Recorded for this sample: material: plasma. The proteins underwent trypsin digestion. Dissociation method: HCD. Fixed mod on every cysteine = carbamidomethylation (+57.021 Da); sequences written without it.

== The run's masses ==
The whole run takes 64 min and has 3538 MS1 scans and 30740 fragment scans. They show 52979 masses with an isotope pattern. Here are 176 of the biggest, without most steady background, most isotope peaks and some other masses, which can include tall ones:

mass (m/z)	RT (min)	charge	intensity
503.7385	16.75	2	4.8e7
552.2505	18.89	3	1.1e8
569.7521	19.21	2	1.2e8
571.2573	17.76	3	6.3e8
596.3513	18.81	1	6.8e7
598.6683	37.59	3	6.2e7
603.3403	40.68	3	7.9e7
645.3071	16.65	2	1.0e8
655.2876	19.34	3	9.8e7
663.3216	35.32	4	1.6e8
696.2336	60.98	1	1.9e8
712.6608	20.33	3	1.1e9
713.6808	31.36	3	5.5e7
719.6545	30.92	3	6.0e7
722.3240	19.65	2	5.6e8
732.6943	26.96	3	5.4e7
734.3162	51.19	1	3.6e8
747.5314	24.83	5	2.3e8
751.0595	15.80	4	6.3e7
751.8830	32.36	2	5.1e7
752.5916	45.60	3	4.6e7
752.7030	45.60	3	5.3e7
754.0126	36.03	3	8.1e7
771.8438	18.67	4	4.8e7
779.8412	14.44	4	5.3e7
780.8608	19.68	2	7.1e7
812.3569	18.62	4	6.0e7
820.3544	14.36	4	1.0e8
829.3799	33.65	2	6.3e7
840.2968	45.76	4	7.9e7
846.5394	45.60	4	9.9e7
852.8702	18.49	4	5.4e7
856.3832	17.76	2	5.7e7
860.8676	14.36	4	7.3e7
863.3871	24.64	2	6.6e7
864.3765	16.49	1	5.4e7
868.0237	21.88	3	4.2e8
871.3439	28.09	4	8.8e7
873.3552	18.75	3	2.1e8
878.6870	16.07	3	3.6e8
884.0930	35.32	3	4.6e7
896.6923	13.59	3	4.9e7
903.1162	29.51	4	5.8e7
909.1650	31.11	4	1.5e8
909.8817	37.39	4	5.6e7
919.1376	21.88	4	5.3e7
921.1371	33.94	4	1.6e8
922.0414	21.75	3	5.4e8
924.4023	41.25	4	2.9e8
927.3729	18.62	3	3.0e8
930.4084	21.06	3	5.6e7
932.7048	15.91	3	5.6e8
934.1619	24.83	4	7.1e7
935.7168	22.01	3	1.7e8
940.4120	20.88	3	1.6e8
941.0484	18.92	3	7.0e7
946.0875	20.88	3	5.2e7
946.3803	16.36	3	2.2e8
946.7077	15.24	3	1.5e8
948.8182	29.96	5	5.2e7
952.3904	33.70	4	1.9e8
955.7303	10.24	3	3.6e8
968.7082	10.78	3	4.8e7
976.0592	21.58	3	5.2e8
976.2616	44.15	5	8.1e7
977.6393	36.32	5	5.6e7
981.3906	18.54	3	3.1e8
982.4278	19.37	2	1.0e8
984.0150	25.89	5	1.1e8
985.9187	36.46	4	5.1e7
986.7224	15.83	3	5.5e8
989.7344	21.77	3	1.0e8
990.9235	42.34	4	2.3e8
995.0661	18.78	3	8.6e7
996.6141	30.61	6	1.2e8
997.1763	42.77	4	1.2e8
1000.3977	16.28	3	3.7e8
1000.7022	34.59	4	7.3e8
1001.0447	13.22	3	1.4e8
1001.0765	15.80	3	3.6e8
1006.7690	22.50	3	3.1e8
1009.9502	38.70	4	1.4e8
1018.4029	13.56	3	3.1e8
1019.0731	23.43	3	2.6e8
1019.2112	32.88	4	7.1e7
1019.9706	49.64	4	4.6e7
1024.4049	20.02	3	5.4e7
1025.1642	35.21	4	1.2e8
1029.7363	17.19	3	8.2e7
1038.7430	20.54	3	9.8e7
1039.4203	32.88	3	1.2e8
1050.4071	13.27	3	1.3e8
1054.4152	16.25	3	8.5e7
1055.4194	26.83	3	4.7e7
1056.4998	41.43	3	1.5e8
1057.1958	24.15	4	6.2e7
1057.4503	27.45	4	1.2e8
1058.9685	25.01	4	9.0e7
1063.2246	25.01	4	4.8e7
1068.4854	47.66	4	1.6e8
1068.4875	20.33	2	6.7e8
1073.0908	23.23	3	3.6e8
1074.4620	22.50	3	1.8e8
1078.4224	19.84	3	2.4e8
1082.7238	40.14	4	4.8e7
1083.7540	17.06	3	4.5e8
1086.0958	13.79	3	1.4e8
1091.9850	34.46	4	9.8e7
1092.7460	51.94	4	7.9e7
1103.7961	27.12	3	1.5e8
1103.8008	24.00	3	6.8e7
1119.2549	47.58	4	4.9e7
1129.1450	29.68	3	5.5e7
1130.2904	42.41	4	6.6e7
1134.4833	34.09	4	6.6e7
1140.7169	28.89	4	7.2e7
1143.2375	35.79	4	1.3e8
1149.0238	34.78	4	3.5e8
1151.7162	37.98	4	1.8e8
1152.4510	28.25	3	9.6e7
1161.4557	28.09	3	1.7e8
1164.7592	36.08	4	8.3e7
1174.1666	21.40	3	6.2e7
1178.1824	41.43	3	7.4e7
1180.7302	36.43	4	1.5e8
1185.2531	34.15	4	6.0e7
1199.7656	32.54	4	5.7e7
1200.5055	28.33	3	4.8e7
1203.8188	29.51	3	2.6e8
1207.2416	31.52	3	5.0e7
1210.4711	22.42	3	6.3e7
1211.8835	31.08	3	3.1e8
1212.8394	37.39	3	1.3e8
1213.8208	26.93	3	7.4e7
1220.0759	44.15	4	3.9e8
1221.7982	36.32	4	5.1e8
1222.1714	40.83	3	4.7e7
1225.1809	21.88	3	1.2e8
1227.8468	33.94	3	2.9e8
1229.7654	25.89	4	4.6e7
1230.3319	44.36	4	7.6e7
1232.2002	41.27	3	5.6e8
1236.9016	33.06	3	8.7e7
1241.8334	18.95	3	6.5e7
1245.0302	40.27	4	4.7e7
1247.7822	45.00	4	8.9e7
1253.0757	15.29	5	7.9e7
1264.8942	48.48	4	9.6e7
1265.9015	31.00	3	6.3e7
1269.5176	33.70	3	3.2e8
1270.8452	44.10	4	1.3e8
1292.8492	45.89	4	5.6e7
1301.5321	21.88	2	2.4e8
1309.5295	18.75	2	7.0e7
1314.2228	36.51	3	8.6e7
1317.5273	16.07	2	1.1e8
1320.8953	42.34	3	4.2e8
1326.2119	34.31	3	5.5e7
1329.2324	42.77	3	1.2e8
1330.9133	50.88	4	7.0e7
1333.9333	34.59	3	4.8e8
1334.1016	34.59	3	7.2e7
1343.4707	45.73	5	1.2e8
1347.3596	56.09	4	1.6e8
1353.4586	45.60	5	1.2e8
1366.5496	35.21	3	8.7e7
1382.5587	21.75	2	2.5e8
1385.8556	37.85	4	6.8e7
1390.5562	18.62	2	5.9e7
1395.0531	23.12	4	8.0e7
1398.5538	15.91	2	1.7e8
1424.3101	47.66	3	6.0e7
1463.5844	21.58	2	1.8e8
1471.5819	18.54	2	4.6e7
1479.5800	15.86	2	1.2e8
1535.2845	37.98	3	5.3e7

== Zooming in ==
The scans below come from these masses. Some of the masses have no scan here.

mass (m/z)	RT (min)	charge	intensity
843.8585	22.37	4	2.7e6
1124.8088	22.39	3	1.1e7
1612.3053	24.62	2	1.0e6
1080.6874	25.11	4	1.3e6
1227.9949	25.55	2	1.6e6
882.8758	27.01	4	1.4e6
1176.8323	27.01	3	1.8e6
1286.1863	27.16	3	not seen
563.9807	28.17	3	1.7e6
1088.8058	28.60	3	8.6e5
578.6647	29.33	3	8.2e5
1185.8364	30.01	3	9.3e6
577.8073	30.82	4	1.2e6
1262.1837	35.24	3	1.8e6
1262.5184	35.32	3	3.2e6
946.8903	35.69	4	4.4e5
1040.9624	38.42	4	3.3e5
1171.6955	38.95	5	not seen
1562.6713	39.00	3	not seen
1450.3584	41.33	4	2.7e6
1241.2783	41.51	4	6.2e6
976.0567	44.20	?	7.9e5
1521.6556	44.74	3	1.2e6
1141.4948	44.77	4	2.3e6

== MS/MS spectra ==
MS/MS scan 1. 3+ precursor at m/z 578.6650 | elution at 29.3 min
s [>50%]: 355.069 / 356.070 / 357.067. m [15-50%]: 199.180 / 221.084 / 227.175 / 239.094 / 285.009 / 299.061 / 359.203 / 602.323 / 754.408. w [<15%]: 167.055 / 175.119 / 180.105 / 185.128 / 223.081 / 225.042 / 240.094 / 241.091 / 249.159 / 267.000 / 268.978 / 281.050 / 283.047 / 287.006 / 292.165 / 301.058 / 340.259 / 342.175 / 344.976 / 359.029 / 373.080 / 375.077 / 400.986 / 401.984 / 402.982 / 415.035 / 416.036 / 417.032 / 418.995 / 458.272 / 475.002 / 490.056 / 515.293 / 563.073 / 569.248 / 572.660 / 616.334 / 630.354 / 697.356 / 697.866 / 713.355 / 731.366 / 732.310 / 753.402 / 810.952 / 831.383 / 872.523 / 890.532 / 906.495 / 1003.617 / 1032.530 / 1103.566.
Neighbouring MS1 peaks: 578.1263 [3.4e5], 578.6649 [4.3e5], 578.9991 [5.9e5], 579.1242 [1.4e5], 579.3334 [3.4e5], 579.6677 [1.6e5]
Possible sequences:
  LLIYKASTLESGVPSR [99%]
Interpreted peaks: 175.119 [y1], 180.105 [y3(2+)], 199.180 [a2], 227.175 [b2], 340.259 [b3], 342.175 [y3-NH3], 359.203 [y3], 458.272 [y4], 515.293 [y5], 572.660 [p-H2O(3+)], 602.323 [y6], 616.334 [y12(2+)], 697.866 [y13(2+)], 713.355 [y7-H2O], 731.366 [y7], 754.408 [y14(2+)], 810.952 [y15(2+)], 872.523 [b8-H2O], 890.532 [b8], 1003.617 [b9], 1032.530 [y10], 1103.566 [y11]

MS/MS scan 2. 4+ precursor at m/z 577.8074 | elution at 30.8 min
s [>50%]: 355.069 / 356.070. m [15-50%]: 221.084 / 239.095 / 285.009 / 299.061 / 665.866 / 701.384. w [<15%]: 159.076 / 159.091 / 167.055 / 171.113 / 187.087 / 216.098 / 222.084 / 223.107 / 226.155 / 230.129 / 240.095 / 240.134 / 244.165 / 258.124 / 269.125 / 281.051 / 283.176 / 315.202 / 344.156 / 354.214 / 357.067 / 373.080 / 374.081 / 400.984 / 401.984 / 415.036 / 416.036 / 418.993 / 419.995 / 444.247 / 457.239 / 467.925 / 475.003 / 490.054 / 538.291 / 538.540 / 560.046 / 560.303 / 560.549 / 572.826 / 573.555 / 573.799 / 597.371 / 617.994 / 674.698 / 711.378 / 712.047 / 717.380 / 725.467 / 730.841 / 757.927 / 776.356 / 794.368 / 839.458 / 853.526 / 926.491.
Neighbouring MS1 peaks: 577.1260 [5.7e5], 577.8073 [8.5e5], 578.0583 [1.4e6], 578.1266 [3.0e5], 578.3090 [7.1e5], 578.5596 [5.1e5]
Possible sequences:
  ASQGISSYLAWYQQKPGKAPK [99%]
Interpreted peaks: 159.076 [b2], 159.091 [imm. W], 226.155 [y2-H2O], 244.165 [y2], 269.125 [b3-H2O], 283.176 [int. KPG], 315.202 [y3], 344.156 [b4], 354.214 [int. QKP], 444.247 [y11(3+)], 457.239 [b5], 467.925 [y12(3+)], 538.291 [y19(4+)], 538.540 [y19(4+)+i], 560.046 [y20(4+)], 572.826 [y10(2+)], 573.555 [p-NH3(4+)], 597.371 [y6], 617.994 [y16(3+)], 665.866 [y11(2+)], 674.698 [y18(3+)], 701.384 [y12(2+)], 717.380 [y19(3+)], 725.467 [y7], 757.927 [y13(2+)], 776.356 [b8-H2O], 794.368 [b8], 839.458 [y14(2+)], 853.526 [y8], 926.491 [y16(2+)]

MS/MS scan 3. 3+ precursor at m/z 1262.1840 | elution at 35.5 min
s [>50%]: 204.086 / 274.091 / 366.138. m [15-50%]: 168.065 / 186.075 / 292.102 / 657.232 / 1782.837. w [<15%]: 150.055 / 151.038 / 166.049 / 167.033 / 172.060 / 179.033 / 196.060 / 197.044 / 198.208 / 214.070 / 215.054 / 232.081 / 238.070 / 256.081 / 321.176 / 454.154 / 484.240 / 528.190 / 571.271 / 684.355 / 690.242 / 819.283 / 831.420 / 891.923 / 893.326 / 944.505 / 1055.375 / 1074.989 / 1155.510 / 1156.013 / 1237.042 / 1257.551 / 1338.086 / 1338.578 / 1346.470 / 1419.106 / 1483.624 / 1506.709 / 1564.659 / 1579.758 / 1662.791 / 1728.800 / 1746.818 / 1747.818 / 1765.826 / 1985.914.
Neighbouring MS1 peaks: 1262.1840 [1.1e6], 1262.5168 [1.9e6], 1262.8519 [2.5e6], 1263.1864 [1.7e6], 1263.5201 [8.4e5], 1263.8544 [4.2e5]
Possible sequences:
  N[Glycan:HexNAc4Hex5NeuAc2]ETYQLFLSYSSK [90%]
Interpreted peaks: 168.065 [HexNAc-2H2O], 186.075 [HexNAc-H2O], 204.086 [HexNAc], 274.091 [NeuAc-H2O], 292.102 [NeuAc], 321.176 [y3], 366.138 [HexHexNAc], 484.240 [y4], 528.190 [Hex2HexNAc], 571.271 [y5], 657.232 [HexHexNAcNeuAc], 684.355 [y6], 831.420 [y7], 891.923 [Y1(2+)], 944.505 [y8], 1155.510 [Y4(2+)], 1156.013 [Y4(2+)+i], 1579.758 [Y0], 1782.837 [Y1], 1985.914 [Y2]

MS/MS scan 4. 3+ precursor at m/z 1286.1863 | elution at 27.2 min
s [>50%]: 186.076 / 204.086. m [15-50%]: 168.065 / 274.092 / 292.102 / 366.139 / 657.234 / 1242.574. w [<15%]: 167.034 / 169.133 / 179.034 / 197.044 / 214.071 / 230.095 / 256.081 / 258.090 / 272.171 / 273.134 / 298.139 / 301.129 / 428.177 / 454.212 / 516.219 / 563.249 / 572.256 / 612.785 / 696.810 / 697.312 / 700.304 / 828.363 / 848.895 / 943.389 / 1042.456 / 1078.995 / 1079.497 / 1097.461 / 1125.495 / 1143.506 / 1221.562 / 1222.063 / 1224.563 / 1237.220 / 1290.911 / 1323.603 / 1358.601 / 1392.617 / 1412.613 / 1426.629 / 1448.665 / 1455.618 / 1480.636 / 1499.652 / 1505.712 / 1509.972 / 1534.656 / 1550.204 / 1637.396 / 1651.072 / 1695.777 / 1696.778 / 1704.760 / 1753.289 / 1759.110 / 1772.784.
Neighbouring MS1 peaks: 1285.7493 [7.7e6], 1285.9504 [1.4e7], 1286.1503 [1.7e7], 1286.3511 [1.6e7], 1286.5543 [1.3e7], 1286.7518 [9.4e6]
Possible sequences: unknown

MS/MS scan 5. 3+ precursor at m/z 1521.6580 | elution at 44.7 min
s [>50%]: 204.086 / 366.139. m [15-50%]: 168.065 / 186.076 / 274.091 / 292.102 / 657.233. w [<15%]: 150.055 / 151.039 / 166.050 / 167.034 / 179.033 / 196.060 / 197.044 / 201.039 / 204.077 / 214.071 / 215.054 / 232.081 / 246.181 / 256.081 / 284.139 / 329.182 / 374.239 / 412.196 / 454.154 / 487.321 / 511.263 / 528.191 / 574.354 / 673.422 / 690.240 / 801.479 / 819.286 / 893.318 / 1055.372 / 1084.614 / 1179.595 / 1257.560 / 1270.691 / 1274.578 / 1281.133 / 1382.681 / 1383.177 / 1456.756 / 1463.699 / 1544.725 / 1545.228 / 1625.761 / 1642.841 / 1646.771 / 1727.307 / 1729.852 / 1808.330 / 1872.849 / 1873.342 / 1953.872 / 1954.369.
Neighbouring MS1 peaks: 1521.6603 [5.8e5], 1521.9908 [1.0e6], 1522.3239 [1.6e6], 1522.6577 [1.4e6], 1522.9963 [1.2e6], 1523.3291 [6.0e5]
Possible sequences:
  IVGGTN[Glycan:HexNAc4Hex5NeuAc2]SSWGEWPWQVSLQVK [90%]
Interpreted peaks: 168.065 [HexNAc-2H2O], 186.076 [HexNAc-H2O], 204.086 [HexNAc], 246.181 [y2], 274.091 [NeuAc-H2O], 284.139 [int. WP], 292.102 [NeuAc], 329.182 [int. SLQ], 366.139 [HexHexNAc], 374.239 [y3], 412.196 [int. PWQ], 487.321 [y4], 511.263 [int. PWQV], 528.191 [Hex2HexNAc], 574.354 [y5], 657.233 [HexHexNAcNeuAc], 673.422 [y6], 801.479 [y7], 1084.614 [y9], 1179.595 [Y0(2+)], 1257.560 [b12-NH3], 1270.691 [y10], 1274.578 [b12], 1281.133 [Y1(2+)], 1382.681 [Y2(2+)], 1383.177 [Y2(2+)+i], 1456.756 [y12], 1463.699 [Y3(2+)], 1544.725 [Y4(2+)], 1545.228 [Y4(2+)+i], 1625.761 [Y5(2+)], 1642.841 [y13], 1729.852 [y14]

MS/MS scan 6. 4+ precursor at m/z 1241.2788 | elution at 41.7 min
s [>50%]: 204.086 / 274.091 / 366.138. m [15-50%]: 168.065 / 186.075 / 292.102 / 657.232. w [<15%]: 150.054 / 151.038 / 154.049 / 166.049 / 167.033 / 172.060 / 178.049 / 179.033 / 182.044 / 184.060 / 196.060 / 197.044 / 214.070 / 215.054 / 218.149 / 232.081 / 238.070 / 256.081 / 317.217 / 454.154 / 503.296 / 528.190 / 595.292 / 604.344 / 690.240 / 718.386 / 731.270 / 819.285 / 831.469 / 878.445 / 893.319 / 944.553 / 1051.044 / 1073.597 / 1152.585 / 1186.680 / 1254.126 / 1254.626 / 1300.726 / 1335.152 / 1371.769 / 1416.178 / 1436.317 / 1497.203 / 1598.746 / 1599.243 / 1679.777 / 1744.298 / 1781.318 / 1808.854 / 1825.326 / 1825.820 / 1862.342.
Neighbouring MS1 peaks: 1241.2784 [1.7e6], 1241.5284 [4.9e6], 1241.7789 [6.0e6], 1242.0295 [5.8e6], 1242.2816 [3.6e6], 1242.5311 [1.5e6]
Possible sequences:
  VLSN[Glycan:HexNAc5Hex6NeuAc3]NSDANLELINTWVAK [90%]
Interpreted peaks: 168.065 [HexNAc-2H2O], 186.075 [HexNAc-H2O], 204.086 [HexNAc], 218.149 [y2], 274.091 [NeuAc-H2O], 292.102 [NeuAc], 317.217 [y3], 366.138 [HexHexNAc], 503.296 [y4], 528.190 [Hex2HexNAc], 604.344 [y5], 657.232 [HexHexNAcNeuAc], 718.386 [y6], 831.469 [y7], 944.553 [y8], 1051.044 [Y0(2+)], 1073.597 [y9], 1152.585 [Y1(2+)], 1186.680 [y10], 1254.126 [Y2(2+)], 1254.626 [Y2(2+)+i], 1300.726 [y11], 1335.152 [Y3(2+)], 1371.769 [y12], 1416.178 [Y4(2+)], 1497.203 [Y5(2+)]

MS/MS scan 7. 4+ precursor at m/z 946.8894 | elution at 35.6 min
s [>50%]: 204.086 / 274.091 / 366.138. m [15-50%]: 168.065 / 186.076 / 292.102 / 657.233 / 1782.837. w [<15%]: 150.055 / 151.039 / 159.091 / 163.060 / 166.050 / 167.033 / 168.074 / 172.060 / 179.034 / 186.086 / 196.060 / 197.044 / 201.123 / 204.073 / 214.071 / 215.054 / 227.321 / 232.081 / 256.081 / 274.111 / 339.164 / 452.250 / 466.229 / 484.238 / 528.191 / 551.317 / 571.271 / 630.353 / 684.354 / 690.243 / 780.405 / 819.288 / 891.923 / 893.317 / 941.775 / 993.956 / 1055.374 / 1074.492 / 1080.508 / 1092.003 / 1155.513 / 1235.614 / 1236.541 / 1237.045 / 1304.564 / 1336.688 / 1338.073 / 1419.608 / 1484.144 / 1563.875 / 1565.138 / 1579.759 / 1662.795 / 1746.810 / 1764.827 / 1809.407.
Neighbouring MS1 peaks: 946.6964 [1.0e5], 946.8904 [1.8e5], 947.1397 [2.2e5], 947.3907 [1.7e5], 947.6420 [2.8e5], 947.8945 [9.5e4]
Possible sequences:
  N[Glycan:HexNAc4Hex5NeuAc2]ETYQLFLSYSSK [90%]
Interpreted peaks: 168.065 [HexNAc-2H2O], 186.076 [HexNAc-H2O], 201.123 [int. LS], 204.086 [HexNAc], 274.091 [NeuAc-H2O], 292.102 [NeuAc], 366.138 [HexHexNAc], 466.229 [y4-H2O], 484.238 [y4], 528.191 [Hex2HexNAc], 571.271 [y5], 657.233 [HexHexNAcNeuAc], 684.354 [y6], 891.923 [Y1(2+)], 1074.492 [Y3(2+)], 1155.513 [Y4(2+)], 1235.614 [y10], 1236.541 [Y5(2+)], 1237.045 [Y5(2+)+i], 1336.688 [y11], 1579.759 [Y0], 1782.837 [Y1]

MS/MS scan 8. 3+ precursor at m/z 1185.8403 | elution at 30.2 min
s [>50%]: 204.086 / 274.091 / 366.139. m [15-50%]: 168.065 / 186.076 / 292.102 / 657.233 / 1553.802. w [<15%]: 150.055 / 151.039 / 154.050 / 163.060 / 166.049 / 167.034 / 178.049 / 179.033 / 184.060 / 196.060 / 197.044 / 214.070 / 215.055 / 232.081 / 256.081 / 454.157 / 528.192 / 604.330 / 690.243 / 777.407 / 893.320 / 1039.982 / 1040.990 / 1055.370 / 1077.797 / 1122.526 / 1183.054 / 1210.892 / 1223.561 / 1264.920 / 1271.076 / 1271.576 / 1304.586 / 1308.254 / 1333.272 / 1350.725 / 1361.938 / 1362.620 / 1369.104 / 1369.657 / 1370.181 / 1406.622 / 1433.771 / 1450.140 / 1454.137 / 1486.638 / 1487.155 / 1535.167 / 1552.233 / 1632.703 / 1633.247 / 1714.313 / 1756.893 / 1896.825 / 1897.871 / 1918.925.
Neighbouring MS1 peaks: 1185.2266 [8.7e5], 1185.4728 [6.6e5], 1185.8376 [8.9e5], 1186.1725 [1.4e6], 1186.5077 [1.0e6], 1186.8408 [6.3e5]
Possible sequences: none found

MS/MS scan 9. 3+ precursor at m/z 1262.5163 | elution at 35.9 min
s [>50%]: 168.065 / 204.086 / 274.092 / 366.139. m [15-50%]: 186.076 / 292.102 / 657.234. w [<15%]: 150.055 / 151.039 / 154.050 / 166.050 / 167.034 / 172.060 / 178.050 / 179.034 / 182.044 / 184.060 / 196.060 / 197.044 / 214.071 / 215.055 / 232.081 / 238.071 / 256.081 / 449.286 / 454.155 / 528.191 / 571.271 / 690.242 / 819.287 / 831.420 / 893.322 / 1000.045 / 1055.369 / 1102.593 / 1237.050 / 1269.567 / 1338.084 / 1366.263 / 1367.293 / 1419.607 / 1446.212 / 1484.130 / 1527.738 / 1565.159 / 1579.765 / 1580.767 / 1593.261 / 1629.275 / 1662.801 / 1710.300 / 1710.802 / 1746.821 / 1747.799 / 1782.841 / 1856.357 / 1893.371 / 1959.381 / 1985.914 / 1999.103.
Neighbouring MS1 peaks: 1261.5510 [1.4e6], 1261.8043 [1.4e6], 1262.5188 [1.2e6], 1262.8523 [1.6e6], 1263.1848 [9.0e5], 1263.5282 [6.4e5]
Possible sequences: no confident match

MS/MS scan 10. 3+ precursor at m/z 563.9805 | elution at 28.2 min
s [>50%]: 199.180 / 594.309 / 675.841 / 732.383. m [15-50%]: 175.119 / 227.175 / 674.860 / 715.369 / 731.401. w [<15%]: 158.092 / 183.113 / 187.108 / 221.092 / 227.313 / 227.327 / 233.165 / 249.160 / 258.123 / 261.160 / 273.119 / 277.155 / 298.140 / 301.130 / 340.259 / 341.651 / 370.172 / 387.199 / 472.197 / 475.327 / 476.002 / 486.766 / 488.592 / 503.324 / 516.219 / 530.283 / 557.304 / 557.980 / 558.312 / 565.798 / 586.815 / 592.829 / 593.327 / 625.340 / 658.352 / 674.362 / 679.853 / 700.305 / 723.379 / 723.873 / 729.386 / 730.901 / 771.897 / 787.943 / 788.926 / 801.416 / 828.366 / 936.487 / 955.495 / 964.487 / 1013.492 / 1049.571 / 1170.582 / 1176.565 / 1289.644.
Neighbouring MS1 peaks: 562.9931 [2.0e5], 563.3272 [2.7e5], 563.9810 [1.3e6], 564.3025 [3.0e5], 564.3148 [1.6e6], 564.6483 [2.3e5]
Possible sequences:
  LLIYGASSRATGIPDR [99%]
Interpreted peaks: 158.092 [y1-NH3], 175.119 [y1], 199.180 [a2], 221.092 [int. YG], 227.175 [b2], 249.160 [int. IY-CO], 273.119 [y2-NH3], 277.155 [int. IY], 340.259 [b3], 370.172 [y3-NH3], 387.199 [y3], 475.327 [a4], 486.766 [y9(2+)], 488.592 [y14(3+)], 503.324 [b4], 530.283 [y10(2+)], 557.304 [y5], 557.980 [p-H2O(3+)], 565.798 [y11(2+)], 594.309 [y12(2+)], 658.352 [y6], 675.841 [y13(2+)], 723.379 [y14-H2O(2+)], 723.873 [y14-NH3(2+)], 729.386 [y7], 732.383 [y14(2+)], 788.926 [y15(2+)], 955.495 [y9-NH3], 1170.582 [y12-NH3]

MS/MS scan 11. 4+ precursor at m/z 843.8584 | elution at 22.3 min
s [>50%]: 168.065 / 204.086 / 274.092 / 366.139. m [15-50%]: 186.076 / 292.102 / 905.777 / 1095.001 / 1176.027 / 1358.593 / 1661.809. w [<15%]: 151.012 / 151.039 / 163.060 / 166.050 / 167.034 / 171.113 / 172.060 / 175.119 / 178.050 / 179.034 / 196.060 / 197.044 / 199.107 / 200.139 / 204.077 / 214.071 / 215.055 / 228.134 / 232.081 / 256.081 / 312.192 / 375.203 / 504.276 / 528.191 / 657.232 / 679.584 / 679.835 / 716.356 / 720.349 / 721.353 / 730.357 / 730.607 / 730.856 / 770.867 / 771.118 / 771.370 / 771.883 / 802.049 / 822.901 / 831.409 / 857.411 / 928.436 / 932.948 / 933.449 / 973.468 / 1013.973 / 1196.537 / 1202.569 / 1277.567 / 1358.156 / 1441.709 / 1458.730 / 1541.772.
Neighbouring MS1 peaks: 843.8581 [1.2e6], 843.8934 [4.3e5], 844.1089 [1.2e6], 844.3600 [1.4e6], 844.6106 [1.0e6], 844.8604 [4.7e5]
Possible sequences:
  NLFLNHSENATAK, carrying an N-glycan of composition HexNAc4Hex5NeuAc1 (+1913.677 Da) at an undetermined site [90%]
Interpreted peaks: 168.065 [HexNAc-2H2O], 186.076 [HexNAc-H2O], 200.139 [a2], 204.086 [HexNAc], 228.134 [b2], 274.092 [NeuAc-H2O], 292.102 [NeuAc], 366.139 [HexHexNAc], 375.203 [b3], 504.276 [y5], 528.191 [Hex2HexNAc], 657.232 [HexHexNAcNeuAc], 720.349 [y7], 831.409 [Y1(2+)], 857.411 [y8], 932.948 [Y2(2+)], 933.449 [Y2(2+)+i], 1013.973 [Y3(2+)], 1095.001 [Y4(2+)], 1176.027 [Y5(2+)], 1458.730 [Y0], 1661.809 [Y1]

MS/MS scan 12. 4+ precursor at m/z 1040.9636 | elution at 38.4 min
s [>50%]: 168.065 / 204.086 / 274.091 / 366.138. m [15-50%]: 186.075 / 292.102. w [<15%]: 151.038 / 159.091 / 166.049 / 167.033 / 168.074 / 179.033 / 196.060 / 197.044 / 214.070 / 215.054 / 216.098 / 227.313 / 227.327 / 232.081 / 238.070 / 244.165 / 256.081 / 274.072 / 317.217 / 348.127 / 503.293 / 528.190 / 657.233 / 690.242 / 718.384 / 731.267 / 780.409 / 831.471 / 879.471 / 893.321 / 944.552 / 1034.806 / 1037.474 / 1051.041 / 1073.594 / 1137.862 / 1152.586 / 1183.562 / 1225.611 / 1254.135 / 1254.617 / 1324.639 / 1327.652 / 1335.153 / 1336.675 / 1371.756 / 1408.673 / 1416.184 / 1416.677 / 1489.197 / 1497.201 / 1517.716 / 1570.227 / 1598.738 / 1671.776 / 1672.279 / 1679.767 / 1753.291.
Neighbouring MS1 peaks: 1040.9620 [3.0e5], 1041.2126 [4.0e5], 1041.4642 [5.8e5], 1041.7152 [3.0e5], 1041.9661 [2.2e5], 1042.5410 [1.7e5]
Possible sequences:
  VLSN[Glycan:HexNAc4Hex5Fuc1NeuAc1]NSDANLELINTWVAK [90%]
Interpreted peaks: 159.091 [imm. W], 168.065 [HexNAc-2H2O], 186.075 [HexNAc-H2O], 204.086 [HexNAc], 216.098 [int. NT], 274.091 [NeuAc-H2O], 292.102 [NeuAc], 317.217 [y3], 366.138 [HexHexNAc], 503.293 [y4], 528.190 [Hex2HexNAc], 657.233 [HexHexNAcNeuAc], 718.384 [y6], 831.471 [y7], 944.552 [y8], 1051.041 [Y0(2+)], 1073.594 [y9], 1152.586 [Y1(2+)], 1225.611 [Y1+Fuc(2+)], 1335.153 [Y3(2+)], 1371.756 [y12], 1416.184 [Y4(2+)], 1416.677 [Y4(2+)+i], 1497.201 [Y5(2+)]

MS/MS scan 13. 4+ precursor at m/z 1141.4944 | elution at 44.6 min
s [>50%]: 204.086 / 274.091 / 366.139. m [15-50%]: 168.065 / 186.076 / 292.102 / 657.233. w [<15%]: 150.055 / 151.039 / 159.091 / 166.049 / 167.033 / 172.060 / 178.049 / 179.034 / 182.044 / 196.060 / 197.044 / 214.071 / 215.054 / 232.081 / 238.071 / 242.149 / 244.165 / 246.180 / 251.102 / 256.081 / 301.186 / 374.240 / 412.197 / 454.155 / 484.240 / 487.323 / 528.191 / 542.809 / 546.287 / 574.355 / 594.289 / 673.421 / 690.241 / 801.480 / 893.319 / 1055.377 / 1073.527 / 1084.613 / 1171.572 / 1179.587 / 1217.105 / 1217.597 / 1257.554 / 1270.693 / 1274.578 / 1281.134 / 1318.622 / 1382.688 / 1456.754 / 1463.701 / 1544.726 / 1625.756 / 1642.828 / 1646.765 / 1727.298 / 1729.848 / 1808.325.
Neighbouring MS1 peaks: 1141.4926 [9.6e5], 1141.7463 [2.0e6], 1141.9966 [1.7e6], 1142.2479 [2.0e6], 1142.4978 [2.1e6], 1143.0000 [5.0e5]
Possible sequences:
  IVGGTN[Glycan:HexNAc4Hex5NeuAc2]SSWGEWPWQVSLQVK [90%]
Interpreted peaks: 159.091 [imm. W], 168.065 [HexNAc-2H2O], 186.076 [HexNAc-H2O], 204.086 [HexNAc], 242.149 [int. LQ], 244.165 [y4(2+)], 246.180 [y2], 274.091 [NeuAc-H2O], 292.102 [NeuAc], 366.139 [HexHexNAc], 374.240 [y3], 412.197 [int. PWQ], 487.323 [y4], 528.191 [Hex2HexNAc], 542.809 [y9(2+)], 574.355 [y5], 657.233 [HexHexNAcNeuAc], 673.421 [y6], 801.480 [y7], 1073.527 [y19(2+)], 1084.613 [y9], 1179.587 [Y0(2+)], 1257.554 [b12-NH3], 1270.693 [y10], 1274.578 [b12], 1281.134 [Y1(2+)], 1456.754 [y12], 1463.701 [Y3(2+)], 1544.726 [Y4(2+)], 1625.756 [Y5(2+)], 1642.828 [y13]

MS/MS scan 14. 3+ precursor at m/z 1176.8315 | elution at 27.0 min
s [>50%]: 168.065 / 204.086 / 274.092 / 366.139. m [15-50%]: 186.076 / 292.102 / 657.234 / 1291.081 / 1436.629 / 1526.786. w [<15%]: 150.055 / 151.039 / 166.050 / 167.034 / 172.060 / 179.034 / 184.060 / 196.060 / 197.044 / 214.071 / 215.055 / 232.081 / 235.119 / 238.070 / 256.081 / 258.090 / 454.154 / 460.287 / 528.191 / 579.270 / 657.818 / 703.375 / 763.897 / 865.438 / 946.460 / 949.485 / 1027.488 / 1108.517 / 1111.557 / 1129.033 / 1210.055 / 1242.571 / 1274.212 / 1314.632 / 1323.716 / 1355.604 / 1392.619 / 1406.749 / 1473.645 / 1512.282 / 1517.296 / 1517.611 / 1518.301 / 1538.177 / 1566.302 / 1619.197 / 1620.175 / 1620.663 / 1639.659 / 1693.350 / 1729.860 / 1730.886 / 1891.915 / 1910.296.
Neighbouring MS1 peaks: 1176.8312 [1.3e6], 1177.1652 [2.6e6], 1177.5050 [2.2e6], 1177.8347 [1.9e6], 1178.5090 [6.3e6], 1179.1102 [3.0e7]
Possible sequences: no reliable match

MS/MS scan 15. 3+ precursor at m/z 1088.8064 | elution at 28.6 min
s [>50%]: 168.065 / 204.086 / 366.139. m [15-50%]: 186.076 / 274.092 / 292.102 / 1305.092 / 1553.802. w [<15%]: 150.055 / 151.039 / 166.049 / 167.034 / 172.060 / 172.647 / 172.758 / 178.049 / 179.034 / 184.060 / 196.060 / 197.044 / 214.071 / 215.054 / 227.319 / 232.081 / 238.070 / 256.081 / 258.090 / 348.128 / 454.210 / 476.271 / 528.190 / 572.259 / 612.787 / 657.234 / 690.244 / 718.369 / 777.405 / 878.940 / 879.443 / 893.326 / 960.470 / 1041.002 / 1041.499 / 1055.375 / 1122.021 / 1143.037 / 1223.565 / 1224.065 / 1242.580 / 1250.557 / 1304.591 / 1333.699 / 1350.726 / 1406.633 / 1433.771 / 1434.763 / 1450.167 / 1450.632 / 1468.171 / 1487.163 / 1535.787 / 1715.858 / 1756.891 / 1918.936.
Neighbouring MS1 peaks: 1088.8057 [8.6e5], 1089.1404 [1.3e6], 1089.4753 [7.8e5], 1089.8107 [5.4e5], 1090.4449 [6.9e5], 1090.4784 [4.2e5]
Possible sequences: no confident match

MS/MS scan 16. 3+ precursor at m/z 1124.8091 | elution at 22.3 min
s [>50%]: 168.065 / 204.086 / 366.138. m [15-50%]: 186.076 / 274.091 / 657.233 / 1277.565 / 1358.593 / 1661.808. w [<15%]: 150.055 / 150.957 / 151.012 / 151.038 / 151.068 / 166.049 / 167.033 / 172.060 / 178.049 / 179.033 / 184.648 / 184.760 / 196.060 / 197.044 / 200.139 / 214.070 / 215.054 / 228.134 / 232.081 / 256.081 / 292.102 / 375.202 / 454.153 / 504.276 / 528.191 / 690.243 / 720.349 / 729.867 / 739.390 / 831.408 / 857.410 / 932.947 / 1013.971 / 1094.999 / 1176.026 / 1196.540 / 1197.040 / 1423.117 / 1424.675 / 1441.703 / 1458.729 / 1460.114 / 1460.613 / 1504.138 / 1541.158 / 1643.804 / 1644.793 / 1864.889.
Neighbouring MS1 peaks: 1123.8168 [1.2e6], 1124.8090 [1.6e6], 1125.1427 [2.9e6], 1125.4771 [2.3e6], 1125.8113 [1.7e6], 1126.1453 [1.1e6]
Possible sequences:
  NLFLNHSENATAK + an N-glycan of composition HexNAc4Hex5NeuAc1 (+1913.677 Da) (site open) [90%]
Interpreted peaks: 168.065 [HexNAc-2H2O], 186.076 [HexNAc-H2O], 200.139 [a2], 204.086 [HexNAc], 228.134 [b2], 274.091 [NeuAc-H2O], 292.102 [NeuAc], 366.138 [HexHexNAc], 375.202 [b3], 504.276 [y5], 528.191 [Hex2HexNAc], 657.233 [HexHexNAcNeuAc], 720.349 [y7], 729.867 [Y0(2+)], 739.390 [b6], 831.408 [Y1(2+)], 857.410 [y8], 932.947 [Y2(2+)], 1013.971 [Y3(2+)], 1094.999 [Y4(2+)], 1176.026 [Y5(2+)], 1458.729 [Y0], 1661.808 [Y1], 1864.889 [Y2]

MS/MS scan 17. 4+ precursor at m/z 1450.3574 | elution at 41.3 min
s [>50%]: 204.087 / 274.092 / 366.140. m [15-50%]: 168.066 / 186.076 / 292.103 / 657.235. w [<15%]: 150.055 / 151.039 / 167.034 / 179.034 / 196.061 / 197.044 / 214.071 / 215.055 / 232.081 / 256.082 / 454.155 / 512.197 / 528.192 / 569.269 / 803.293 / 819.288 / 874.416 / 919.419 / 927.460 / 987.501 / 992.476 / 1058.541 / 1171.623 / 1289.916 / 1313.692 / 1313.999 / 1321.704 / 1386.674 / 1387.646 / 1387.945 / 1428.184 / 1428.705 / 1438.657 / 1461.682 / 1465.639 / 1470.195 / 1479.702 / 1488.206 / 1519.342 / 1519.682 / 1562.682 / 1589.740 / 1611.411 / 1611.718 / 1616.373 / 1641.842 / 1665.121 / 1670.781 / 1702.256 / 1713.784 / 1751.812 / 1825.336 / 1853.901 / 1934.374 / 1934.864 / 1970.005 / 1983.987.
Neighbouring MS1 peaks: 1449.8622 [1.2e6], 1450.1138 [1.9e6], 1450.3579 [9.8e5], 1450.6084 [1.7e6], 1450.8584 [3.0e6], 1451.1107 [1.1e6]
Possible sequences:
  NISDGFDGIPDNVDAALALPAHSYSGR plus an N-glycan near 3026 Da; its composition is open [90%]
Interpreted peaks: 168.066 [HexNAc-2H2O], 186.076 [HexNAc-H2O], 204.087 [HexNAc], 366.140 [HexHexNAc], 512.197 [HexHexNAcFuc], 528.192 [Hex2HexNAc], 569.269 [y5], 874.416 [y8], 919.419 [b9], 927.460 [y18(2+)], 987.501 [y9], 992.476 [Y1(3+)], 1058.541 [y10], 1171.623 [y11], 1313.692 [y13], 1386.674 [Y0(2+)], 1428.705 [y14], 1488.206 [Y1(2+)], 1589.740 [Y2(2+)], 1641.842 [y16], 1670.781 [Y3(2+)], 1751.812 [Y4(2+)], 1853.901 [y18]

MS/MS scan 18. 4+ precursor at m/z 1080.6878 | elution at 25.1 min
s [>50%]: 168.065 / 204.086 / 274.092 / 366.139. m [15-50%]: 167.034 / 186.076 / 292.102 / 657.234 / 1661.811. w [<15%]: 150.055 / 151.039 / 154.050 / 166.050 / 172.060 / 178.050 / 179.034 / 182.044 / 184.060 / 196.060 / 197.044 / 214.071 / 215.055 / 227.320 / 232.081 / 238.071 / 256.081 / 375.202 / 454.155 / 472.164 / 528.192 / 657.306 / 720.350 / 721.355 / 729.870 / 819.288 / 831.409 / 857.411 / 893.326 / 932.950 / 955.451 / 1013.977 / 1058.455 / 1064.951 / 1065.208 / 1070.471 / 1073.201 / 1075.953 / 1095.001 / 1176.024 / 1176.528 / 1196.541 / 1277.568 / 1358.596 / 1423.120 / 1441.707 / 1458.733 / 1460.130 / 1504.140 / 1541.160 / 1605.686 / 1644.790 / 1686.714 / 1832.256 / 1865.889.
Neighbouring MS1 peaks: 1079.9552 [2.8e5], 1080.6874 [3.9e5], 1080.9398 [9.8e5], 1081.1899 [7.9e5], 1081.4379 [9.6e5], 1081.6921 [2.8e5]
Possible sequences:
  NLFLNHSENATAK, carrying an N-glycan of composition HexNAc5Hex6NeuAc3 (+2861.000 Da) at an undetermined site [90%]
Interpreted peaks: 168.065 [HexNAc-2H2O], 186.076 [HexNAc-H2O], 204.086 [HexNAc], 274.092 [NeuAc-H2O], 292.102 [NeuAc], 366.139 [HexHexNAc], 375.202 [b3], 528.192 [Hex2HexNAc], 657.234 [HexHexNAcNeuAc], 720.350 [y7], 729.870 [Y0(2+)], 831.409 [Y1(2+)], 857.411 [y8], 932.950 [Y2(2+)], 955.451 [b8], 1013.977 [Y3(2+)], 1095.001 [Y4(2+)], 1176.024 [Y5(2+)], 1176.528 [Y5(2+)+i], 1458.733 [Y0], 1661.811 [Y1]

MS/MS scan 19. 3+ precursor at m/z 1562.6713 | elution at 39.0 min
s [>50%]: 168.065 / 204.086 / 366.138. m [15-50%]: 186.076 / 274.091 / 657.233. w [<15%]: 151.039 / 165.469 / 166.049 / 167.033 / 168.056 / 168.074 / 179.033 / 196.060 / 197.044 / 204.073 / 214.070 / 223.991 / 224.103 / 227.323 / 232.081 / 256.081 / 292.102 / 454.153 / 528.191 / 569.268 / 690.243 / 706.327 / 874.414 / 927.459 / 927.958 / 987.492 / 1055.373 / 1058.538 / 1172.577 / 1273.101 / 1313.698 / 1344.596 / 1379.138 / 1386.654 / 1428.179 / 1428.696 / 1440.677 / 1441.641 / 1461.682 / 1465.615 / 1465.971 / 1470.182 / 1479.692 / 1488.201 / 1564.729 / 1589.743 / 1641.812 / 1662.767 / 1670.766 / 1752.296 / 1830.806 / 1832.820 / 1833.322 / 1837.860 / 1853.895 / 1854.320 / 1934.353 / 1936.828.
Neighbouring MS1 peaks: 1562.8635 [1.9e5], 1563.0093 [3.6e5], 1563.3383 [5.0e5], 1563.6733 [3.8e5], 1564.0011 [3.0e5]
Possible sequences:
  N[Glycan:HexNAc4Hex5NeuAc1]ISDGFDGIPDNVDAALALPAHSYSGR [90%]
Interpreted peaks: 168.065 [HexNAc-2H2O], 186.076 [HexNAc-H2O], 204.086 [HexNAc], 274.091 [NeuAc-H2O], 292.102 [NeuAc], 366.138 [HexHexNAc], 528.191 [Hex2HexNAc], 569.268 [y5], 657.233 [HexHexNAcNeuAc], 706.327 [y6], 874.414 [y8], 927.459 [y18(2+)], 927.958 [y18(2+)+i], 987.492 [y9], 1058.538 [y10], 1273.101 [y25(2+)], 1313.698 [y13], 1344.596 [b13], 1386.654 [Y0(2+)], 1428.696 [y14], 1441.641 [b14-H2O], 1488.201 [Y1(2+)], 1589.743 [Y2(2+)], 1641.812 [y16], 1670.766 [Y3(2+)], 1832.820 [Y5(2+)], 1833.322 [Y5(2+)+i], 1853.895 [y18]

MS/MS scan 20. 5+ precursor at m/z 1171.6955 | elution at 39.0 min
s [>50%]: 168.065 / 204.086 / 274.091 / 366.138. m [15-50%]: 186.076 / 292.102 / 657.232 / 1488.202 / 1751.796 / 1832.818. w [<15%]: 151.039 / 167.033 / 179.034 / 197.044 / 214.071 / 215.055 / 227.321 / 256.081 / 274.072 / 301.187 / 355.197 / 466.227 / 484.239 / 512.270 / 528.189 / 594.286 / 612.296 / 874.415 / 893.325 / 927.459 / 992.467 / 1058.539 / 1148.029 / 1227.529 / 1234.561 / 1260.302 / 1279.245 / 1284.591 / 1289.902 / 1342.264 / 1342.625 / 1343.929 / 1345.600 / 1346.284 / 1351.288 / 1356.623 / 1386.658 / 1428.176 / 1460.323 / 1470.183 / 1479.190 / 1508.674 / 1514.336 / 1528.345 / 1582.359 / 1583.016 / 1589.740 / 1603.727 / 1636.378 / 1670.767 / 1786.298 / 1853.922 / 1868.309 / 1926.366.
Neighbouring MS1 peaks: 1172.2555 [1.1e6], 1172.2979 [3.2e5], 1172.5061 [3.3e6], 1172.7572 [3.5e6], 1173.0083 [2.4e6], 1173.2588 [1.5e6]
Possible sequences: unidentified

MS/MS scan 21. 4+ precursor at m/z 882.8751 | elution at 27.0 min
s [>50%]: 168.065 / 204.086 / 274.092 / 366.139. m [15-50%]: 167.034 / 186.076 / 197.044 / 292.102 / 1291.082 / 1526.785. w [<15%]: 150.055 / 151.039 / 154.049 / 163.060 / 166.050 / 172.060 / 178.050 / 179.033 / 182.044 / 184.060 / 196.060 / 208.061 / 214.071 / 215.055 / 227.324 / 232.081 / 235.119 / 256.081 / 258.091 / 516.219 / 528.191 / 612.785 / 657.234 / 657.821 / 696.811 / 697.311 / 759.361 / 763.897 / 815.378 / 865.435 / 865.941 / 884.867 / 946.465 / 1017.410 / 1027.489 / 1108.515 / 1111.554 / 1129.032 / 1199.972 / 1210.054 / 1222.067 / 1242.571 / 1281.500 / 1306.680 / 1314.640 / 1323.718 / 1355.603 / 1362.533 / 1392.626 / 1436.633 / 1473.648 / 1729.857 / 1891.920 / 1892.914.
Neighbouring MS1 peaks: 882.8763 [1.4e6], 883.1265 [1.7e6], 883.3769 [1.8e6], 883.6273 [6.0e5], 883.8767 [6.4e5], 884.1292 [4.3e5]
Possible sequences: unidentified

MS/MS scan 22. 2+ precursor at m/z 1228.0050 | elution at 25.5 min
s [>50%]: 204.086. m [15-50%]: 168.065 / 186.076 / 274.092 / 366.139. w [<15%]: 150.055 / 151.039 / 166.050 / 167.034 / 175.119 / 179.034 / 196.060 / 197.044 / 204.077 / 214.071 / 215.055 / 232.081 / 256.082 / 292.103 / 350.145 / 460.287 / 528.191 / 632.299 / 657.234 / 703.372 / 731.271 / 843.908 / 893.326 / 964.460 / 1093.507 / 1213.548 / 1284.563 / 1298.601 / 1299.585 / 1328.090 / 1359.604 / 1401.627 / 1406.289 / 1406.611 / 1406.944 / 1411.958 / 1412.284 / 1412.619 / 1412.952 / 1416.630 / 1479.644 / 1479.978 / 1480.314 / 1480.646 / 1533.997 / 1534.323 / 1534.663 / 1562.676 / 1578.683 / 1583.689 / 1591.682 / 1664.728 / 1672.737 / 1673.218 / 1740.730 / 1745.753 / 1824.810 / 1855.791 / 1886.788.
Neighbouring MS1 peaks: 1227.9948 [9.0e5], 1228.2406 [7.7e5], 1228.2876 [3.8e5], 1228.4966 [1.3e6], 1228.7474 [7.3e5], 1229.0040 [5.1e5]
Possible sequences: unassigned

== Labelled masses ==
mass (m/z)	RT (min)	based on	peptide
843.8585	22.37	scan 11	NLFLNHSENATAK and an N-glycan of composition HexNAc4Hex5NeuAc1 (+1913.677 Da), position not fixed by the fragments
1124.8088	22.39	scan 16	NLFLNHSENATAK with an N-glycan of composition HexNAc4Hex5NeuAc1 (+1913.677 Da); the site is not settled
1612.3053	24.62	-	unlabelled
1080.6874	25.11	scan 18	NLFLNHSENATAK, carrying an N-glycan of composition HexNAc5Hex6NeuAc3 (+2861.000 Da) at an undetermined site
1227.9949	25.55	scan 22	unlabelled
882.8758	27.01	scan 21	unlabelled
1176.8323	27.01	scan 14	unlabelled
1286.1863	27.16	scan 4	unlabelled
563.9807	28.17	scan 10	LLIYGASSRATGIPDR
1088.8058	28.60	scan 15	unlabelled
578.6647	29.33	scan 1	LLIYKASTLESGVPSR
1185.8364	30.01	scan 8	unlabelled
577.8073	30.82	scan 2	ASQGISSYLAWYQQKPGKAPK
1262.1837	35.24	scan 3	N[Glycan:HexNAc4Hex5NeuAc2]ETYQLFLSYSSK
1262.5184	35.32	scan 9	unlabelled
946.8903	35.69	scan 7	N[Glycan:HexNAc4Hex5NeuAc2]ETYQLFLSYSSK
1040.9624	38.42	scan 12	VLSN[Glycan:HexNAc4Hex5Fuc1NeuAc1]NSDANLELINTWVAK
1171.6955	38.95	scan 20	unlabelled
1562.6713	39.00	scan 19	N[Glycan:HexNAc4Hex5NeuAc1]ISDGFDGIPDNVDAALALPAHSYSGR
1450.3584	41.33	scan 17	NISDGFDGIPDNVDAALALPAHSYSGR carrying about 3026 Da of N-glycan of unsettled composition
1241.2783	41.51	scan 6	VLSN[Glycan:HexNAc5Hex6NeuAc3]NSDANLELINTWVAK
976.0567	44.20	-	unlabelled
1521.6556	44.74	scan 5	IVGGTN[Glycan:HexNAc4Hex5NeuAc2]SSWGEWPWQVSLQVK
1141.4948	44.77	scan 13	IVGGTN[Glycan:HexNAc4Hex5NeuAc2]SSWGEWPWQVSLQVK